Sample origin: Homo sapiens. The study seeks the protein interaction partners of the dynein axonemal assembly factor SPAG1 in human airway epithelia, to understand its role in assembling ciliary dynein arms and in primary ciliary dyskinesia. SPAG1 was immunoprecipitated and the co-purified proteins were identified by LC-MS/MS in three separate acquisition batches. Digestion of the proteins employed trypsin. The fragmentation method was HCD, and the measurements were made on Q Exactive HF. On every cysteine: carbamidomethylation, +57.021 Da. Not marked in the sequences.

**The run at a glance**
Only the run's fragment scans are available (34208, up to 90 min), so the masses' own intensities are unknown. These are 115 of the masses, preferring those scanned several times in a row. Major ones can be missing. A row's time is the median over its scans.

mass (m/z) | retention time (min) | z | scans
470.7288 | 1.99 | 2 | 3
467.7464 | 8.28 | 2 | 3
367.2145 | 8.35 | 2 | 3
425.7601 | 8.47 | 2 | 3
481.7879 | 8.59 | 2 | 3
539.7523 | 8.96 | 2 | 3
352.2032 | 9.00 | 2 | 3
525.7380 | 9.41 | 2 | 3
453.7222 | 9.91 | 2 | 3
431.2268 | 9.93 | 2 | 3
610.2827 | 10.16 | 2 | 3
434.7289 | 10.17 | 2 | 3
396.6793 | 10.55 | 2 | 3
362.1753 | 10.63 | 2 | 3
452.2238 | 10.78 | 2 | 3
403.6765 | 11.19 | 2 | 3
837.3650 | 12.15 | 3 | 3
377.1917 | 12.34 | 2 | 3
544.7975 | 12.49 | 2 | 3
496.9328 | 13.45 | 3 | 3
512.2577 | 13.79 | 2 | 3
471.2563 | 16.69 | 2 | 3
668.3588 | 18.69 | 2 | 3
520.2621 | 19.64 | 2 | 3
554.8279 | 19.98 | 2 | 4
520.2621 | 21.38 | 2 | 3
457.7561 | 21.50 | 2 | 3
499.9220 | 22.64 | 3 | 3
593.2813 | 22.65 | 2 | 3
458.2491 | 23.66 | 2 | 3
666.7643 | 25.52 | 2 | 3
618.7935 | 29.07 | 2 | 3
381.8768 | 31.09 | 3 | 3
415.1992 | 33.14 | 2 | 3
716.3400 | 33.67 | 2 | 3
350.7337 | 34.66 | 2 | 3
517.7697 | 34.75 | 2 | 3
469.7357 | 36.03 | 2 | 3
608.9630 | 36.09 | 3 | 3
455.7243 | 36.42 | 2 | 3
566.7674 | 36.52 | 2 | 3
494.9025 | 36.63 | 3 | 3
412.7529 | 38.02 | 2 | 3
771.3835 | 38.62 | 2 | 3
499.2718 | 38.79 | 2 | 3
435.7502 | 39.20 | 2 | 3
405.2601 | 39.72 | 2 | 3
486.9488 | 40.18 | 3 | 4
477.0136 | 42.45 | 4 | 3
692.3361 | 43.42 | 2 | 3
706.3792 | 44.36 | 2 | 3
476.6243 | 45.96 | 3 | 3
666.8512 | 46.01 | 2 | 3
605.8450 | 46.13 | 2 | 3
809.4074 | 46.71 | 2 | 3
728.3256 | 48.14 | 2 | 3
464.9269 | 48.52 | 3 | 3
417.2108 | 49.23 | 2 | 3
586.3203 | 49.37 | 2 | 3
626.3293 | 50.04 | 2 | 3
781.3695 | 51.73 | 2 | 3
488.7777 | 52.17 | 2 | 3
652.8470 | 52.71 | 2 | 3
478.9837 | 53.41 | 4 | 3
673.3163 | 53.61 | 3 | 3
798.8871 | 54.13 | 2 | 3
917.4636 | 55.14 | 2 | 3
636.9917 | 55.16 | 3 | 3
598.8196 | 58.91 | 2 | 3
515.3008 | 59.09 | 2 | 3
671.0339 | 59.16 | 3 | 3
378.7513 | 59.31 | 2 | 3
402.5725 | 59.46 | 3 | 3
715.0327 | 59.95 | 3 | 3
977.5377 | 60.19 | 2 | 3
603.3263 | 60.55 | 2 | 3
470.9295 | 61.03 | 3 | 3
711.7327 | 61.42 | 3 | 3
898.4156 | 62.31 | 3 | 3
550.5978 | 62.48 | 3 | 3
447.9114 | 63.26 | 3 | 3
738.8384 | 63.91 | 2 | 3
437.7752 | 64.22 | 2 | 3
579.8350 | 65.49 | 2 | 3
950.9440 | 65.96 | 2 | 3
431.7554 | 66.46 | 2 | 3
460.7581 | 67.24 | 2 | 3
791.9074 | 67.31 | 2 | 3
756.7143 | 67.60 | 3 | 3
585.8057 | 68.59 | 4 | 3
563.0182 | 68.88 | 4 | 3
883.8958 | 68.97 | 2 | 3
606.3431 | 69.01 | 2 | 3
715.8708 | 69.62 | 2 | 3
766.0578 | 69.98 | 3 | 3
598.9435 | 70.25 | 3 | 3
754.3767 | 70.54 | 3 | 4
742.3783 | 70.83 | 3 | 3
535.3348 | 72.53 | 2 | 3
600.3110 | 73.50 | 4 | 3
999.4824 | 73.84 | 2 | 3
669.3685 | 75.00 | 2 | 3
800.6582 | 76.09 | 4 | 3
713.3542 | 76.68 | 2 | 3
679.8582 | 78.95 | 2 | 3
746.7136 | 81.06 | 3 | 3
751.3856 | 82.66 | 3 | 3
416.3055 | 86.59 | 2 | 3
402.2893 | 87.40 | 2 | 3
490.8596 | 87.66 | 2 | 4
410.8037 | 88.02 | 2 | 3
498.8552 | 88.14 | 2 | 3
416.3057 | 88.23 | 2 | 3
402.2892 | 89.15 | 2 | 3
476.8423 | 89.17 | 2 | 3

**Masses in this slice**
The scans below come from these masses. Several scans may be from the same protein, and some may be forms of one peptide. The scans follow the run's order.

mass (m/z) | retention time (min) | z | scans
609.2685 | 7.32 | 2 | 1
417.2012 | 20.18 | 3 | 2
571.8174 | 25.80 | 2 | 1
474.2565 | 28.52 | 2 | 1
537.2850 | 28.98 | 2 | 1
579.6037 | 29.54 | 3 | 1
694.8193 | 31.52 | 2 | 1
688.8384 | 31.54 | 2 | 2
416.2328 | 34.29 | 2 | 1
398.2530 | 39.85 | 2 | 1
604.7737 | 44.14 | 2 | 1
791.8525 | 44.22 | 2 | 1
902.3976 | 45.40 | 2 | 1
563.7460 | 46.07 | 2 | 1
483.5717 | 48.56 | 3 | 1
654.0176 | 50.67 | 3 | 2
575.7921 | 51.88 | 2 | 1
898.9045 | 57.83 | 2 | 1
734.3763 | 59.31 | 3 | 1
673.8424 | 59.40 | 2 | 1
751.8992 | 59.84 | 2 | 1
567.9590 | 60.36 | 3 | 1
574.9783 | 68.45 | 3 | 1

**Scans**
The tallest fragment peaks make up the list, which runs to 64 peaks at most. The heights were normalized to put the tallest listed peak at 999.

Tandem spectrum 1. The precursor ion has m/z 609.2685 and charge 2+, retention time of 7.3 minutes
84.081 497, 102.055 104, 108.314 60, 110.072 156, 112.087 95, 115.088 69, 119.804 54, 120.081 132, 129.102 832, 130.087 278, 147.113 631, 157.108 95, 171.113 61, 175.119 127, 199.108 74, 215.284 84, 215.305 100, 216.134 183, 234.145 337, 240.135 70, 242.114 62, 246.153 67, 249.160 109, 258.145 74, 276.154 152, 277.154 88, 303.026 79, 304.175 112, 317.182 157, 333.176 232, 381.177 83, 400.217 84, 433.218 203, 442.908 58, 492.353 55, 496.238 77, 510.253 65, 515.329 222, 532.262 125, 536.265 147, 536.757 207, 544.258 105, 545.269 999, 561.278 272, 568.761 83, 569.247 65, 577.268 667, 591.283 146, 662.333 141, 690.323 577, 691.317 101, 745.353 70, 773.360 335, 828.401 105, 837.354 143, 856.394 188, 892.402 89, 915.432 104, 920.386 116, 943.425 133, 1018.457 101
Interpreted peaks: 84.081 -> immonium K-NH3 | 102.055 -> immonium E | 112.087 -> immonium R-NH3 | 120.081 -> immonium F | 129.102 -> y1-H2O | 130.087 -> y1-NH3 | 147.113 -> y1 | 216.134 -> y2-H2O | 234.145 -> y2 | 304.175 -> b2 | 317.182 -> y3-CH4SO | 381.177 -> y3 | 433.218 -> b3 | 544.258 -> b4-NH3 | 561.278 -> b4 | 577.268 -> precursor-CH4SO²⁺ | 690.323 -> b5 | 773.360 -> b6-CH4SO | 837.354 -> b6 | 920.386 -> b7-CH4SO
Likeliest peptide: RFEQEM(+15.99)M(+15.99)SK - secure, 99%
From: STE20-like serine/threonine-protein kinase (SLK, Q9H2G2)

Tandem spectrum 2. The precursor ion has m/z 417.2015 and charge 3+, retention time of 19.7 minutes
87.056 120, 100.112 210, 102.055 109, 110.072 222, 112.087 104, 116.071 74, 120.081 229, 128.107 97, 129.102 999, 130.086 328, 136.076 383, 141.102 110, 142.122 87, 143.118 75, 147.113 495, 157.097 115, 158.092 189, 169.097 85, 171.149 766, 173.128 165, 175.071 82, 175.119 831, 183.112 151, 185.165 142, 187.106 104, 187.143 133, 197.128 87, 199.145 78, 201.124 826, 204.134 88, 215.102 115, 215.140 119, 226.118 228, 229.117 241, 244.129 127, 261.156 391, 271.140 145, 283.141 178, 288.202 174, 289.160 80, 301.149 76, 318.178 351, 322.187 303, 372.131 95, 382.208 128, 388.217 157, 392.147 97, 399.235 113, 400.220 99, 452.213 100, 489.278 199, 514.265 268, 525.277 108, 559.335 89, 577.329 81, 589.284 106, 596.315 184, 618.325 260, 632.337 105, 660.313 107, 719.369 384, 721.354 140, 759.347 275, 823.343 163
Interpreted peaks: 110.072 -> immonium H | 129.102 -> y1-H2O | 130.086 -> y1-NH3 | 147.113 -> y1 | 171.149 -> a2 | 199.145 -> b2 | 388.217 -> y4-CH4SO | 452.213 -> y4 | 525.277 -> y5-CH4SO | 589.284 -> y5 | 596.315 -> y6-CH4SO | 660.313 -> y6 | 759.347 -> y7-CH4SO | 823.343 -> y7
Likeliest peptide: VVDLM(+31.99)AHM(+15.99)ASK - favoured, 75%
From: Glyceraldehyde-3-phosphate dehydrogenase (GAPDH, P04406), if the peptide is right

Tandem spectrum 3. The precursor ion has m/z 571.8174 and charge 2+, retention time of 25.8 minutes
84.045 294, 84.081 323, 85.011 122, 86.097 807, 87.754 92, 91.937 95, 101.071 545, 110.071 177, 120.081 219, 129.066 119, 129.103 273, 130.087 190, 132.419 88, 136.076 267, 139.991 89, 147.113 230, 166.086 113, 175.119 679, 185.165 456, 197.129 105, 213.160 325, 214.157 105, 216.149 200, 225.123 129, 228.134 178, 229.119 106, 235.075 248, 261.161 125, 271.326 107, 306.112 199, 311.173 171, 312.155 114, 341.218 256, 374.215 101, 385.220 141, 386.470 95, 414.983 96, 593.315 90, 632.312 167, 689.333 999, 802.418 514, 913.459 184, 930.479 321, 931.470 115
Interpreted peaks: 84.045 -> immonium Q-NH3 | 86.097 -> immonium L/I | 101.071 -> immonium Q | 175.119 -> y1 | 185.165 -> a2 | 213.160 -> b2 | 228.134 -> VQ internal | 341.218 -> b3 | 374.215 -> y3 | 632.312 -> y6 | 689.333 -> y7 | 802.418 -> y8 | 930.479 -> y9
Likeliest peptide: IVQLGGSNAQR - secure, 99%
From: Tetratricopeptide repeat protein 38 (TTC38, Q5R3I4)

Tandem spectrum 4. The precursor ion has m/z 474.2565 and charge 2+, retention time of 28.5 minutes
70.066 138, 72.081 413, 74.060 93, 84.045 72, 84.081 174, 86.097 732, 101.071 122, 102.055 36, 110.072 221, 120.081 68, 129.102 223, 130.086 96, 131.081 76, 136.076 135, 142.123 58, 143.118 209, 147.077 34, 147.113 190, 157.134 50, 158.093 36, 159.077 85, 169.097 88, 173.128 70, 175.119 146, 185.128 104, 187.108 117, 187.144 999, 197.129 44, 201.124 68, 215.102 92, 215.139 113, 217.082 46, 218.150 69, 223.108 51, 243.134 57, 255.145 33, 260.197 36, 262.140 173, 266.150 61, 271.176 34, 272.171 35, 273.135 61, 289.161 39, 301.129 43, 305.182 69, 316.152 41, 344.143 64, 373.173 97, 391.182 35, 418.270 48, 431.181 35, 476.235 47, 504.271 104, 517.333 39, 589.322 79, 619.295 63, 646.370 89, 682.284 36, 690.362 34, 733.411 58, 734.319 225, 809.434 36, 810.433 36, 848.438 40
Interpreted peaks: 72.081 -> immonium V | 84.045 -> immonium E-H2O | 84.081 -> immonium K-NH3 | 86.097 -> immonium L/I | 102.055 -> immonium E | 129.102 -> y1-H2O | 130.086 -> y1-NH3 | 147.113 -> y1 | 187.108 -> a2 | 201.124 -> y2-NH3 | 215.102 -> b2 | 218.150 -> y2 | 305.182 -> y3 | 316.152 -> SEV internal | 418.270 -> y4 | 431.181 -> b4 | 517.333 -> y5 | 646.370 -> y6 | 733.411 -> y7 | 848.438 -> y8
Likeliest peptide: VDSEVLSAK - secure, 99%
From: MMS19 nucleotide excision repair protein homolog (MMS19, Q96T76)

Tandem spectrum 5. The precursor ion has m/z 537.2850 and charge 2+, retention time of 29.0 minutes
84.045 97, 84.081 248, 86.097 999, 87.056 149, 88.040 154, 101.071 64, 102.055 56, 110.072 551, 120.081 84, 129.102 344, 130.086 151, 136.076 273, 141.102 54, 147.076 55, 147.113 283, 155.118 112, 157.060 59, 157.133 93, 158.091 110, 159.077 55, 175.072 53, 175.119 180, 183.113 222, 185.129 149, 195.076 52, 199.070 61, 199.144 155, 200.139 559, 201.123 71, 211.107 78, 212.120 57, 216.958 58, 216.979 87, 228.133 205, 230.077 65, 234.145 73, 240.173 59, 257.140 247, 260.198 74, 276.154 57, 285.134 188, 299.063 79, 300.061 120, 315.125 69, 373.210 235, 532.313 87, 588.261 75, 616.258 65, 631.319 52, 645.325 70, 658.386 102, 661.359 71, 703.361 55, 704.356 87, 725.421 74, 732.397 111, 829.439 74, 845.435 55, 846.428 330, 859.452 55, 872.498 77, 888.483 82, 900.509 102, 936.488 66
Interpreted peaks: 84.045 -> immonium E-H2O | 84.081 -> immonium K-NH3 | 86.097 -> immonium L/I | 87.056 -> a1 | 102.055 -> immonium E | 129.102 -> y1-H2O | 130.086 -> y1-NH3 | 147.113 -> y1 | 200.139 -> a2 | 211.107 -> b2-NH3 | 228.133 -> b2 | 234.145 -> y2 | 532.313 -> y5 | 661.359 -> y6 | 732.397 -> y7 | 846.428 -> y8
Likeliest peptide: NLNAELNASK - secure, 99%
From: Isoform 3 of Dystonin (DST, Q03001-3)

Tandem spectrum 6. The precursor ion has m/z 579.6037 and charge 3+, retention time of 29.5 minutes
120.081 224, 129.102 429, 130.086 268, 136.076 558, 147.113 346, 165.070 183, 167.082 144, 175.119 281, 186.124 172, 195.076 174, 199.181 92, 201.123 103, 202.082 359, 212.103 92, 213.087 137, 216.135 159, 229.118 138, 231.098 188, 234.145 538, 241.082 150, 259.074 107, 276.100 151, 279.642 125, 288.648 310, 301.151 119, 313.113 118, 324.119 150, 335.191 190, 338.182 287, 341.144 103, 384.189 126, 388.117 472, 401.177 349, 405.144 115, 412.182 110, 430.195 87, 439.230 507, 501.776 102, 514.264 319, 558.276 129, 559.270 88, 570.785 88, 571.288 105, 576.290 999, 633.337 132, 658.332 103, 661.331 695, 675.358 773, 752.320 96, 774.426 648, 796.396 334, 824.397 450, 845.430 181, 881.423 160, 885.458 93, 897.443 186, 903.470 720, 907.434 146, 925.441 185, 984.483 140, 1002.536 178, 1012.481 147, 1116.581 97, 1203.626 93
Interpreted peaks: 136.076 -> immonium Y | 175.119 -> y1 | 201.123 -> VE-CO internal | 202.082 -> SN internal | 229.118 -> VE internal | 231.098 -> a2 | 241.082 -> b2-H2O | 276.100 -> M(+15.99)Q internal | 279.642 -> y4-H2O²⁺ | 288.648 -> y4²⁺ | 301.151 -> SNV internal | 338.182 -> y2 | 388.117 -> b3-H2O | 405.144 -> EM(+15.99)Q internal | 430.195 -> SNVE internal | 439.230 -> y3 | 501.776 -> y8²⁺ | 558.276 -> y4-H2O | 576.290 -> y4 | 658.332 -> y5-NH3 | 675.358 -> y5 | 774.426 -> y6 | 885.458 -> y7-H2O | 903.470 -> y7 | 1002.536 -> y8 | 1116.581 -> y9
Likeliest peptide: EEM(+15.99)QSNVEVVHTYR - secure, 99%
From: Protein NDRG1 (NDRG1, Q92597)
Further peaks fit a co-eluting peptide: REDIFYTSK [z=2] - 147.113 -> y1 | 234.145 -> y2 | 335.191 -> y3 | 401.177 -> b3 | 514.264 -> b4 | 661.331 -> b5 | 824.397 -> b6 | 925.441 -> b7 | 1012.481 -> b8

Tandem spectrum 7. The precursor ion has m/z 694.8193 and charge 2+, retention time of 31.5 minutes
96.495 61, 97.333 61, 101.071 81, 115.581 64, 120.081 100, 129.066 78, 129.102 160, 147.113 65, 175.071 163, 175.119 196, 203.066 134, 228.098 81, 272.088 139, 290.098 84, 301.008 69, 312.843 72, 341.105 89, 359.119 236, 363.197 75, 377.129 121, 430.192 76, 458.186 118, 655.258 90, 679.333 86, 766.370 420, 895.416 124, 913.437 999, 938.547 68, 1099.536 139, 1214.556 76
Interpreted peaks: 120.081 -> immonium F | 175.071 -> b2 | 175.119 -> y1 | 203.066 -> SD internal | 272.088 -> b3-H2O | 290.098 -> b3 | 359.119 -> b4-H2O | 363.197 -> y3 | 377.129 -> b4 | 458.186 -> b5-H2O | 679.333 -> y6 | 766.370 -> y7 | 895.416 -> y8-H2O | 913.437 -> y8 | 1099.536 -> y10 | 1214.556 -> y11
Likeliest peptide: SSDSVFSNTTSTR - secure, 99%
From: Isoform 3 of Dystonin (DST, Q03001-3) (or a close relative)

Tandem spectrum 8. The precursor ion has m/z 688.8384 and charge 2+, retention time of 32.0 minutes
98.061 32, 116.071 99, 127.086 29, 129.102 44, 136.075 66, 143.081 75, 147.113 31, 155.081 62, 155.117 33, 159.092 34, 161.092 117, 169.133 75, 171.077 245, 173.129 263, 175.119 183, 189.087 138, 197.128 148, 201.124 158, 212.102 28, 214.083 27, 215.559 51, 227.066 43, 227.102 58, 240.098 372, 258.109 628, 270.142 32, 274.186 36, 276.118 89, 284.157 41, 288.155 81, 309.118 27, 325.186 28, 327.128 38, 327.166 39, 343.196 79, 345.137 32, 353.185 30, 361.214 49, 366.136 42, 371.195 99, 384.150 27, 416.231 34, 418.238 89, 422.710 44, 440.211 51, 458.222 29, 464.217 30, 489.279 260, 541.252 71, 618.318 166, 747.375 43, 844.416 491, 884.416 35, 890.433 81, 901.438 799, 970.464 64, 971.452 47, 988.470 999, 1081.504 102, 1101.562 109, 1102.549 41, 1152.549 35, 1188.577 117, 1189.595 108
Interpreted peaks: 127.086 -> GP-CO internal | 155.081 -> GP internal | 161.092 -> a2 | 171.077 -> b2-H2O | 173.129 -> SL-CO internal | 175.119 -> y1 | 189.087 -> b2 | 201.124 -> SL internal | 227.102 -> PE internal | 258.109 -> b3-H2O | 270.142 -> SLS-H2O internal | 274.186 -> y2 | 276.118 -> b3 | 288.155 -> SLS internal | 345.137 -> EAGS internal | 361.214 -> y3 | 371.195 -> b4-H2O | 418.238 -> y4 | 422.710 -> y8²⁺ | 458.222 -> b5-H2O | 489.279 -> y5 | 618.318 -> y6 | 747.375 -> y7 | 844.416 -> y8 | 884.416 -> y9-NH3 | 901.438 -> y9 | 970.464 -> y10-H2O | 971.452 -> y10-NH3 | 988.470 -> y10 | 1101.562 -> y11 | 1188.577 -> y12
Likeliest peptide: STSLSGPEEAGSVR - secure, 99%
From: Uroplakin-3b-like protein 1 (UPK3BL1, B0FP48)

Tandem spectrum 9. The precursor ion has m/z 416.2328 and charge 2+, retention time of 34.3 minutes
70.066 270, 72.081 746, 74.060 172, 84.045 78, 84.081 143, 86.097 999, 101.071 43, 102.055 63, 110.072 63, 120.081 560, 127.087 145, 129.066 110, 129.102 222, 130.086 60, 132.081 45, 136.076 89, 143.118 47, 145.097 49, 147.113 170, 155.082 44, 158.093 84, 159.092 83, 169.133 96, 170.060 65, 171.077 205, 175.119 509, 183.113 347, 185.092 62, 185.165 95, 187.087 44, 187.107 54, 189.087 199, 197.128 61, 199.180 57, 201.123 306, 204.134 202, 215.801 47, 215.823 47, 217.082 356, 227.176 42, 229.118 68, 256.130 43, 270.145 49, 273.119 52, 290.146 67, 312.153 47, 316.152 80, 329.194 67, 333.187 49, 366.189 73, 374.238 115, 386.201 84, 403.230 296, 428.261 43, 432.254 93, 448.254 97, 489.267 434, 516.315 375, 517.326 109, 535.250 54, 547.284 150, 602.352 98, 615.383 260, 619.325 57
Interpreted peaks: 72.081 -> immonium V | 74.060 -> a1 | 86.097 -> immonium L/I | 158.093 -> y1-NH3 | 175.119 -> y1 | 189.087 -> a2 | 199.180 -> IL-CO internal | 201.123 -> LD-CO internal | 217.082 -> b2 | 227.176 -> IL internal | 229.118 -> LD internal | 273.119 -> y2-NH3 | 290.146 -> y2 | 316.152 -> b3 | 386.201 -> y3-NH3 | 403.230 -> y3 | 516.315 -> y4 | 615.383 -> y5
Likeliest peptide: TDVILDR - secure, 99%
From: Normal mucosa of esophagus-specific gene 1 protein (NMES1, Q9C002)

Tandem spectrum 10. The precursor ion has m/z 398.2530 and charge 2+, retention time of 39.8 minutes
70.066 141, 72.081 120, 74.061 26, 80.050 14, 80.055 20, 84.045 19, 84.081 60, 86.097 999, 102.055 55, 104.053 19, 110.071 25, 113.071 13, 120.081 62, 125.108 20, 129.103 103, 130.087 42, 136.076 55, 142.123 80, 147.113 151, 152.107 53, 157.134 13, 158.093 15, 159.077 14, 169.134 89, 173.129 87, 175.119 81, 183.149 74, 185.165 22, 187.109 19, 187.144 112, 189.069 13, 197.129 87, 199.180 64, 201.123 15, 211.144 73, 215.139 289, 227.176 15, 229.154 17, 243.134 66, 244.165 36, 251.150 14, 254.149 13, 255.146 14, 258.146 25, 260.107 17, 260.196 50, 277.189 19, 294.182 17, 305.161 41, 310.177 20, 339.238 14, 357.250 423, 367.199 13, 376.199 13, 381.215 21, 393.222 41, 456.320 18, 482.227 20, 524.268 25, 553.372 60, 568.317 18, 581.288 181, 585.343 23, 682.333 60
Interpreted peaks: 70.066 -> immonium P | 72.081 -> immonium V | 84.045 -> immonium E-H2O | 84.081 -> immonium K-NH3 | 86.097 -> immonium L/I | 102.055 -> immonium E | 129.103 -> y1-H2O | 130.087 -> y1-NH3 | 147.113 -> y1 | 169.134 -> PV-CO internal | 183.149 -> PL-CO internal | 197.129 -> PV internal | 211.144 -> PL internal | 215.139 -> a2 | 243.134 -> b2 | 260.196 -> y2 | 277.189 -> y5²⁺ | 294.182 -> PVP internal | 339.238 -> y3-H2O | 357.250 -> y3 | 456.320 -> y4 | 553.372 -> y5
Likeliest peptide: LEPVPLK - secure, 98%
From: Protein flightless-1 homolog (FLII, Q13045)

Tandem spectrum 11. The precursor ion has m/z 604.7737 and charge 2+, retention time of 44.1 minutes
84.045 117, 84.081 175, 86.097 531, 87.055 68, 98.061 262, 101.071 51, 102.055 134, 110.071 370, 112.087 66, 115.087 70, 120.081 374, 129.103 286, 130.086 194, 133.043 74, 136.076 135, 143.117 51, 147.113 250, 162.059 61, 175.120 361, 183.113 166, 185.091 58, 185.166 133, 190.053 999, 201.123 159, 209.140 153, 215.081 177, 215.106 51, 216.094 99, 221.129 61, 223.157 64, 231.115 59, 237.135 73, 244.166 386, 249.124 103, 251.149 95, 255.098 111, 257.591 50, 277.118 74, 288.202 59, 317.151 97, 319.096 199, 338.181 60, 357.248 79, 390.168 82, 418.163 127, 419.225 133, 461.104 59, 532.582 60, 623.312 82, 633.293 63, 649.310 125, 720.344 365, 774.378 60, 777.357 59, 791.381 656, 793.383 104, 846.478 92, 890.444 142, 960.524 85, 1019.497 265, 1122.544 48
Interpreted peaks: 84.045 -> immonium E-H2O | 86.097 -> immonium L/I | 87.055 -> immonium N | 102.055 -> immonium E | 112.087 -> immonium R-NH3 | 133.043 -> immonium C(cam) | 162.059 -> a1 | 175.120 -> y1 | 183.113 -> SL-H2O internal | 190.053 -> b1 | 201.123 -> SL internal | 255.098 -> b2-CH4SO | 288.202 -> y2 | 319.096 -> b2 | 390.168 -> a3 | 418.163 -> b3 | 649.310 -> y5 | 720.344 -> y6 | 791.381 -> y7 | 890.444 -> y8 | 1019.497 -> y9
Likeliest peptide: (+42.01)-M(+15.99)EVAANCSLR - secure, 99%
From: NudC domain-containing protein 1 (NUDCD1, Q96RS6)

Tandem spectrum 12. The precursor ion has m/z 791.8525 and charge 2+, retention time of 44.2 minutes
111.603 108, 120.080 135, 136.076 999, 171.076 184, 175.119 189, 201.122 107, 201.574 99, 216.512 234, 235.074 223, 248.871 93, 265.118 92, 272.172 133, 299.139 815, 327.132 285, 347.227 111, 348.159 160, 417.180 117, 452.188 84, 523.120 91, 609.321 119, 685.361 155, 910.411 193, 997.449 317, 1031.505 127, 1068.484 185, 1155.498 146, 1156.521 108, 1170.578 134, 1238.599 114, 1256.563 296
Interpreted peaks: 136.076 -> immonium Y | 201.122 -> SL internal | 265.118 -> YT internal | 299.139 -> a2 | 327.132 -> b2 | 347.227 -> y3 | 609.321 -> y5 | 910.411 -> y8 | 997.449 -> y9 | 1068.484 -> y10 | 1155.498 -> y11 | 1256.563 -> y12
Likeliest peptide: YYTSASGDEM(+31.99)VSLK - probable, 85%
From: Heat shock protein HSP 90-alpha (HSP90AA1, P07900)

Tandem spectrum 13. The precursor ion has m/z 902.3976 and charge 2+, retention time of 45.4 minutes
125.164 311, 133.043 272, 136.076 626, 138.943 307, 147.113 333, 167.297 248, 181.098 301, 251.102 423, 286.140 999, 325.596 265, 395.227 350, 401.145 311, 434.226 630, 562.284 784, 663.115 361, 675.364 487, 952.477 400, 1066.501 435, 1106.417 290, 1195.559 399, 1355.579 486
Interpreted peaks: 133.043 -> immonium C(cam) | 136.076 -> immonium Y | 147.113 -> y1 | 286.140 -> b3 | 434.226 -> y4 | 562.284 -> y5 | 675.364 -> y6 | 952.477 -> y8 | 1066.501 -> y9 | 1195.559 -> y10 | 1355.579 -> y11
Likeliest peptide: VADYCENNYIQATDK - secure, 99%
From: Abl interactor 1 (ABI1, Q8IZP0)

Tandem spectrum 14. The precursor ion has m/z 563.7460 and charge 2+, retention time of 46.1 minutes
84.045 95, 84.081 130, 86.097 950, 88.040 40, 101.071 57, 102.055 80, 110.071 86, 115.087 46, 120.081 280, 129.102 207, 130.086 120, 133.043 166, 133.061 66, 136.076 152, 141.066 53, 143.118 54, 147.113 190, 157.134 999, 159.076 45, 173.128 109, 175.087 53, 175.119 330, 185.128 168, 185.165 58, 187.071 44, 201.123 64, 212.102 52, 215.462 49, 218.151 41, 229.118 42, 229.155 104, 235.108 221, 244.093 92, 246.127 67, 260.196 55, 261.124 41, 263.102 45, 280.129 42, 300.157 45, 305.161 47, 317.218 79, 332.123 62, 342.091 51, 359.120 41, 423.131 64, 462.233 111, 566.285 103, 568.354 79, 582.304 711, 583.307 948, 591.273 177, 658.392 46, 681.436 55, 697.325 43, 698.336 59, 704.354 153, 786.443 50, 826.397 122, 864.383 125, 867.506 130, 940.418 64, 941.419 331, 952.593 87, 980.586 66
Interpreted peaks: 84.045 -> immonium E-H2O | 86.097 -> immonium L/I | 88.040 -> a1 | 102.055 -> immonium E | 120.081 -> immonium F | 133.043 -> immonium C(cam) | 175.119 -> y1 | 235.108 -> a2 | 263.102 -> b2 | 423.131 -> b3 | 462.233 -> y4 | 591.273 -> y5 | 704.354 -> y6 | 864.383 -> y7
Likeliest peptide: DFCIEASER - secure, 99%
From: 182 kDa tankyrase-1-binding protein (TNKS1BP1, Q9C0C2)
Further peaks fit a co-eluting peptide: RVLQALEGLK [z=2] - 147.113 -> y1 | 260.196 -> y2 | 317.218 -> y3 | 568.354 -> b5 | 681.436 -> b6 | 867.506 -> b8 | 980.586 -> b9

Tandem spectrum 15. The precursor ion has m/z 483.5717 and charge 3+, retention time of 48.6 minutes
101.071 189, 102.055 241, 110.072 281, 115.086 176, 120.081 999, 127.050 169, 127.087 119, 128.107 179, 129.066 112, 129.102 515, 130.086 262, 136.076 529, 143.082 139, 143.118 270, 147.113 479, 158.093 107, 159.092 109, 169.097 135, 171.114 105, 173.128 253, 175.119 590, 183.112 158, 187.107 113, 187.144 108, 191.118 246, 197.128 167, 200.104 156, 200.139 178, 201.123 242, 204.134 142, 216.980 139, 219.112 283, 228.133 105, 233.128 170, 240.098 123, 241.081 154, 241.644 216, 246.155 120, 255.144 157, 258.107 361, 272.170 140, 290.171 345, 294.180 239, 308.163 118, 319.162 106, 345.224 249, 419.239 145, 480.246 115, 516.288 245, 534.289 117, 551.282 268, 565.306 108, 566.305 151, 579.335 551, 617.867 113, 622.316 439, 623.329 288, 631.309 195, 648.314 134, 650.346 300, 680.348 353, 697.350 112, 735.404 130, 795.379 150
Interpreted peaks: 101.071 -> immonium Q | 102.055 -> immonium E | 120.081 -> immonium F | 129.102 -> y1-H2O | 130.086 -> y1-NH3 | 147.113 -> y1 | 183.112 -> y3²⁺ | 200.104 -> b2 | 258.107 -> AAD internal | 294.180 -> y2 | 480.246 -> y4 | 551.282 -> y5 | 622.316 -> y6 | 735.404 -> y7
Likeliest peptide: AQQEQELAADAFK - secure, 99%
From: Glucosidase 2 subunit beta (PRKCSH, P14314)

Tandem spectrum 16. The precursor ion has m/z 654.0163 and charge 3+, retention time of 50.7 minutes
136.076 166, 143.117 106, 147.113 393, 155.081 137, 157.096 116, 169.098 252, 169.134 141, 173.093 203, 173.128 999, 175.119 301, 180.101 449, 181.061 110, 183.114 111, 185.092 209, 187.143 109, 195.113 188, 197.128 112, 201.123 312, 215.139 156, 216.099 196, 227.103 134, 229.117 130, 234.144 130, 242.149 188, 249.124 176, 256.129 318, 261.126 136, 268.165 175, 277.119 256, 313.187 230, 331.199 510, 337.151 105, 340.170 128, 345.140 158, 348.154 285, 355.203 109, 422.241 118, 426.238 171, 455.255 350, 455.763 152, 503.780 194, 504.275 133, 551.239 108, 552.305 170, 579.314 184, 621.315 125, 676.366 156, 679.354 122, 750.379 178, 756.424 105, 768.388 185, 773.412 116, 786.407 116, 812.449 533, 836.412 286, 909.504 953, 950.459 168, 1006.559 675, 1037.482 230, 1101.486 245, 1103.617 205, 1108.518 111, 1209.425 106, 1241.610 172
Interpreted peaks: 147.113 -> y1 | 155.081 -> AT-H2O internal | 157.096 -> a2 | 169.098 -> PA internal | 173.093 -> AT internal | 185.092 -> b2 | 195.113 -> PP internal | 234.144 -> y2 | 242.149 -> AVA internal | 256.129 -> b3 | 268.165 -> PAV internal | 313.187 -> y3-H2O | 331.199 -> y3 | 355.203 -> b4 | 426.238 -> b5 | 455.255 -> y9²⁺ | 503.780 -> y10²⁺ | 552.305 -> y11²⁺ | 579.314 -> y12-NH3²⁺ | 768.388 -> b9-H2O | 786.407 -> b9 | 812.449 -> y8 | 909.504 -> y9 | 1006.559 -> y10 | 1103.617 -> y11
Likeliest peptide: SPAVATSTAAPPPPSSPLPSK - secure, 99%
From: Ubiquitin-associated protein 2-like (UBAP2L, Q14157)

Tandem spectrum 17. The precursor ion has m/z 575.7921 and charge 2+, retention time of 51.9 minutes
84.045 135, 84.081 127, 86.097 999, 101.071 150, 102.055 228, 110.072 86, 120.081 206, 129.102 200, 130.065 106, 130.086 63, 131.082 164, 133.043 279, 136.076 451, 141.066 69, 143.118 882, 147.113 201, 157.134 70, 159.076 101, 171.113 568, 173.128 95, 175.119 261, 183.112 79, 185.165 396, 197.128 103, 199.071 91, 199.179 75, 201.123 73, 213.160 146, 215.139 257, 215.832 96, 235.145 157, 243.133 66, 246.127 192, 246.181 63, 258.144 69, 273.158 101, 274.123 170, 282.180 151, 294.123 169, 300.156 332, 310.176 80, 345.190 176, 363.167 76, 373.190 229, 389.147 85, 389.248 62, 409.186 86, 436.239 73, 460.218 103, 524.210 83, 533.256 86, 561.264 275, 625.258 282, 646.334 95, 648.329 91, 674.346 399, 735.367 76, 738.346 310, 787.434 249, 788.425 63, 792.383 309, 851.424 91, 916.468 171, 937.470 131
Interpreted peaks: 84.045 -> immonium E-H2O | 86.097 -> immonium L/I | 102.055 -> immonium E | 143.118 -> a2 | 171.113 -> b2 | 175.119 -> y1 | 300.156 -> b3 | 345.190 -> y3-CH4SO | 409.186 -> y3 | 460.218 -> y4-CH4SO | 524.210 -> y4 | 561.264 -> y5-CH4SO | 625.258 -> y5 | 674.346 -> y6-CH4SO | 738.346 -> y6 | 787.434 -> y7-CH4SO | 851.424 -> y7 | 916.468 -> y8-CH4SO
Likeliest peptide: GIEILTDM(+15.99)SR - secure, 99%
From: T-complex protein 1 subunit delta (CCT4, P50991)

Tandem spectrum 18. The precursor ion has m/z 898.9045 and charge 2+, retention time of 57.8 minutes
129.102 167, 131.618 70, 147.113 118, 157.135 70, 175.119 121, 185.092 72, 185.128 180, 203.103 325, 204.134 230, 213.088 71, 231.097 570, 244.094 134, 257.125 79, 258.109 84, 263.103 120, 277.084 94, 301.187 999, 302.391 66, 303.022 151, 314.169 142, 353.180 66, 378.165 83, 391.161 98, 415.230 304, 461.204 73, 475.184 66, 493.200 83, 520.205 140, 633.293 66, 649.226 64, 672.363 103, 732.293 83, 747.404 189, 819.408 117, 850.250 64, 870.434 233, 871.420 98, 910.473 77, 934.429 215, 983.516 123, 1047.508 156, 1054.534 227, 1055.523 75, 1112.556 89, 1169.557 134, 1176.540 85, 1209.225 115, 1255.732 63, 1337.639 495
Interpreted peaks: 129.102 -> y1-H2O | 147.113 -> y1 | 203.103 -> a2 | 204.134 -> y2 | 213.088 -> b2-H2O | 231.097 -> b2 | 244.094 -> DQ internal | 258.109 -> QE internal | 263.103 -> FD internal | 301.187 -> y3 | 378.165 -> b3 | 391.161 -> FDQ internal | 415.230 -> y4 | 475.184 -> b4-H2O | 520.205 -> EFDQ internal | 672.363 -> y7 | 819.408 -> y8 | 870.434 -> y9-CH4SO | 934.429 -> y9 | 983.516 -> y10-CH4SO | 1047.508 -> y10 | 1112.556 -> y11-CH4SO
Likeliest peptide: TEFDQEIDM(+15.99)GSLNPGK - secure, 99%
From: Hexokinase-2 (HK2, P52789)

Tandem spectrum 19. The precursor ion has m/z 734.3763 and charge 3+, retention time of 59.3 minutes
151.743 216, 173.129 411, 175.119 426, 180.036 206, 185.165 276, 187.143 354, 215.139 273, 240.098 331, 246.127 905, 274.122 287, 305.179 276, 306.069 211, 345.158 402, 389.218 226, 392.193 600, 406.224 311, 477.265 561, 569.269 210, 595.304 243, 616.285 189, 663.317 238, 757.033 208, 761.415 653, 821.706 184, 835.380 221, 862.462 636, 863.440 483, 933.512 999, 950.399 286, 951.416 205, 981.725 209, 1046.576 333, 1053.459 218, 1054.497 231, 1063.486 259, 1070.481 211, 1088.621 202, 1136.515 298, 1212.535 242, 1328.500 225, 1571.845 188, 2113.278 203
Interpreted peaks: 187.143 -> TI-CO internal | 215.139 -> TI internal | 246.127 -> a2 | 274.122 -> b2 | 345.158 -> b3 | 406.224 -> y4 | 477.265 -> y5 | 595.304 -> b5 | 761.415 -> y8 | 862.462 -> y9 | 863.440 -> y17-NH3²⁺ | 933.512 -> y10 | 1046.576 -> y11 | 1136.515 -> b10-H2O
Likeliest peptide: CLAIHPDM(+15.99)VTIATGQVAGTTK isolated at M+1 - probable, 90%
From: Echinoderm microtubule-associated protein-like 2 (EML2, O95834)

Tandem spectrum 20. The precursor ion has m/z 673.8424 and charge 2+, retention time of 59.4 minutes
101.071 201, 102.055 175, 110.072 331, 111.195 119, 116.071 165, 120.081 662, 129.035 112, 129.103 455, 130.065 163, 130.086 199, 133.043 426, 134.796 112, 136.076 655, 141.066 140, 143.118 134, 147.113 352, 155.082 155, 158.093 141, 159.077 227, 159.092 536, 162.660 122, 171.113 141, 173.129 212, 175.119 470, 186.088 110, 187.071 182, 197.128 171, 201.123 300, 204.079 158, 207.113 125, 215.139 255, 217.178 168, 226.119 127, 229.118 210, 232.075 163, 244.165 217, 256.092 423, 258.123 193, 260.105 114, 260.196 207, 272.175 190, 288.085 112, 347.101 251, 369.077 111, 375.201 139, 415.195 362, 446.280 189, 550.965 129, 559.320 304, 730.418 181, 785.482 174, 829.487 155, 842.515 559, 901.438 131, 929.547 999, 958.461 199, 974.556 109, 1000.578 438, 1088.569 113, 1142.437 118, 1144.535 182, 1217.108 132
Interpreted peaks: 102.055 -> immonium E | 133.043 -> immonium C(cam) | 158.093 -> y1-NH3 | 159.077 -> a2 | 175.119 -> y1 | 187.071 -> b2 | 347.101 -> b3 | 375.201 -> y3 | 559.320 -> y5 | 785.482 -> y7 | 842.515 -> y8 | 901.438 -> b9 | 929.547 -> y9 | 1000.578 -> y10
Likeliest peptide: ADCASGILLAAER - secure, 99%
From: AP-1 complex subunit gamma-like 2 (AP1G2, O75843)

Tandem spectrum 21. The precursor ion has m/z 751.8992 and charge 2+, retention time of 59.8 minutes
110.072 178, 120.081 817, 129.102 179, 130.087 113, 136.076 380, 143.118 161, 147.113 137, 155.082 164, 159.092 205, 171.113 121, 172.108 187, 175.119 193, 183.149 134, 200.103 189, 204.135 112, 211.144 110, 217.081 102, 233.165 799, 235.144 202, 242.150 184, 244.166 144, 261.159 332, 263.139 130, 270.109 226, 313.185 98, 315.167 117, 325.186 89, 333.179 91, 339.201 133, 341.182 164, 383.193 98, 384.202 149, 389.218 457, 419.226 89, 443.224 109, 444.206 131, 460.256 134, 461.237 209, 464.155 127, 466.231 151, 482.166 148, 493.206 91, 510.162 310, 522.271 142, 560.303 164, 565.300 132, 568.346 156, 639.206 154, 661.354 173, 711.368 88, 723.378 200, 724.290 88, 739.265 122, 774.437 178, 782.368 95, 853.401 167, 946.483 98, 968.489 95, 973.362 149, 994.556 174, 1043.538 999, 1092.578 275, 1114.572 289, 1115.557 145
Interpreted peaks: -
Likeliest peptide: no peptide assigned

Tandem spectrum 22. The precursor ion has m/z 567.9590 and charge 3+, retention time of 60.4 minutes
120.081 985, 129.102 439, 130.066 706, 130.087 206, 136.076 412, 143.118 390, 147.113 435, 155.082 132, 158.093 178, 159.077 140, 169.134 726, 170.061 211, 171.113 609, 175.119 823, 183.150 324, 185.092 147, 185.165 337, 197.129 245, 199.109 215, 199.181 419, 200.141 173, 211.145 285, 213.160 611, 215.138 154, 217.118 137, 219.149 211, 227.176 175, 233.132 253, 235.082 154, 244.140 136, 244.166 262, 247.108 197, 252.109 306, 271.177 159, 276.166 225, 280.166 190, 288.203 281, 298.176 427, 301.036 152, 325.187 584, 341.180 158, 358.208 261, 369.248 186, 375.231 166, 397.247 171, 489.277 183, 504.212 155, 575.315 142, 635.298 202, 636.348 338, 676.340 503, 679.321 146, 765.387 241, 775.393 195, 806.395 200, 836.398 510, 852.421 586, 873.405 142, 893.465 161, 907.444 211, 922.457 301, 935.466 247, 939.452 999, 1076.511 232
Interpreted peaks: 120.081 -> immonium F | 143.118 -> a2 | 158.093 -> y1-NH3 | 171.113 -> b2 | 175.119 -> y1 | 276.166 -> y2 | 358.208 -> y3-NH3 | 375.231 -> y3 | 489.277 -> y4 | 636.348 -> y5 | 765.387 -> y6 | 852.421 -> y7 | 939.452 -> y8 | 1076.511 -> y9
Likeliest peptide: LGLLDNHSSEFNVTR - secure, 99%
From: Lon protease homolog, mitochondrial (LONP1, P36776)

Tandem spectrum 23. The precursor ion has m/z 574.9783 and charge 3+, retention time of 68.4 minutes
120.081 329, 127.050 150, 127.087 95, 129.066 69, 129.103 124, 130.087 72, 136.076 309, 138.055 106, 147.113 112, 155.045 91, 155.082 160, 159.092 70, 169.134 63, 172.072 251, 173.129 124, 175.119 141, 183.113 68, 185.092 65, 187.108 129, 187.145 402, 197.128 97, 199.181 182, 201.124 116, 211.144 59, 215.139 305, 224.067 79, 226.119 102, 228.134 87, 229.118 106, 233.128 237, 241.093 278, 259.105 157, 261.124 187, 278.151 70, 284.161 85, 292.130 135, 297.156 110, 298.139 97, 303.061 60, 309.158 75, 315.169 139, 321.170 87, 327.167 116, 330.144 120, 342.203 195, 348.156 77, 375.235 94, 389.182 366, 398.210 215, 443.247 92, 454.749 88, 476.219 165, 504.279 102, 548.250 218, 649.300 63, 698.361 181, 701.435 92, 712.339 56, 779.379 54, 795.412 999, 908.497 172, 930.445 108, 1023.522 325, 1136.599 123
Interpreted peaks: 155.045 -> b2-NH3 | 172.072 -> b2 | 175.119 -> y1 | 241.093 -> b3-H2O | 259.105 -> b3 | 297.156 -> NSL-H2O internal | 315.169 -> NSL internal | 321.170 -> y5²⁺ | 342.203 -> LID internal | 375.235 -> y3 | 398.210 -> y7²⁺ | 454.749 -> y8²⁺ | 504.279 -> y4 | 698.361 -> y6 | 795.412 -> y7 | 908.497 -> y8 | 1023.522 -> y9 | 1136.599 -> y10
Likeliest peptide: GNSLTLIDLPGHESLR isolated at M+1 - probable, 90%
From: Signal recognition particle receptor subunit beta (SRPRB, Q9Y5M8)

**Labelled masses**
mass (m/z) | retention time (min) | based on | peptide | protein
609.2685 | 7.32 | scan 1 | RFEQEM(+15.99)M(+15.99)SK | SLK
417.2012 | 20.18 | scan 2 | VVDLM(+31.99)AHM(+15.99)ASK (uncertain) | GAPDH, if the peptide is right
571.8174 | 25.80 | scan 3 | IVQLGGSNAQR | TTC38
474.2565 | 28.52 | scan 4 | VDSEVLSAK | MMS19
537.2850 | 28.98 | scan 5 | NLNAELNASK | DST
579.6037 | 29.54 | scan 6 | EEM(+15.99)QSNVEVVHTYR | NDRG1
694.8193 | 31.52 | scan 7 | SSDSVFSNTTSTR | DST (or a close relative)
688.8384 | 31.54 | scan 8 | STSLSGPEEAGSVR | UPK3BL1
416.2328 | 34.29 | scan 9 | TDVILDR | NMES1
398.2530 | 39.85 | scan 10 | LEPVPLK | FLII
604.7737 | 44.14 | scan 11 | (+42.01)-M(+15.99)EVAANCSLR | NUDCD1
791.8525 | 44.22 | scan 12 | YYTSASGDEM(+31.99)VSLK | HSP90AA1
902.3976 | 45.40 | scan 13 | VADYCENNYIQATDK | ABI1
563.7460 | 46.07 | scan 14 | DFCIEASER | TNKS1BP1
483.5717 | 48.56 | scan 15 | AQQEQELAADAFK | PRKCSH
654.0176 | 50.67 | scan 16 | SPAVATSTAAPPPPSSPLPSK | UBAP2L
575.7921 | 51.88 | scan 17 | GIEILTDM(+15.99)SR | CCT4
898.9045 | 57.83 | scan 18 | TEFDQEIDM(+15.99)GSLNPGK | HK2
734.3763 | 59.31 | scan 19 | CLAIHPDM(+15.99)VTIATGQVAGTTK isolated at M+1 | EML2
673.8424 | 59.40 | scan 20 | ADCASGILLAAER | AP1G2
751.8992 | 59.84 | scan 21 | no label | -
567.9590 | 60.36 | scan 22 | LGLLDNHSSEFNVTR | LONP1
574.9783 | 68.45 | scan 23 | GNSLTLIDLPGHESLR isolated at M+1 | SRPRB

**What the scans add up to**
- Scans 5 and 7: 2 peptides of Isoform 3 of Dystonin (DST, Q03001-3). These scans cover residues 10-22 and 1683-1692 of its 2649 residues. 1 of the peptides could also come from a close relative.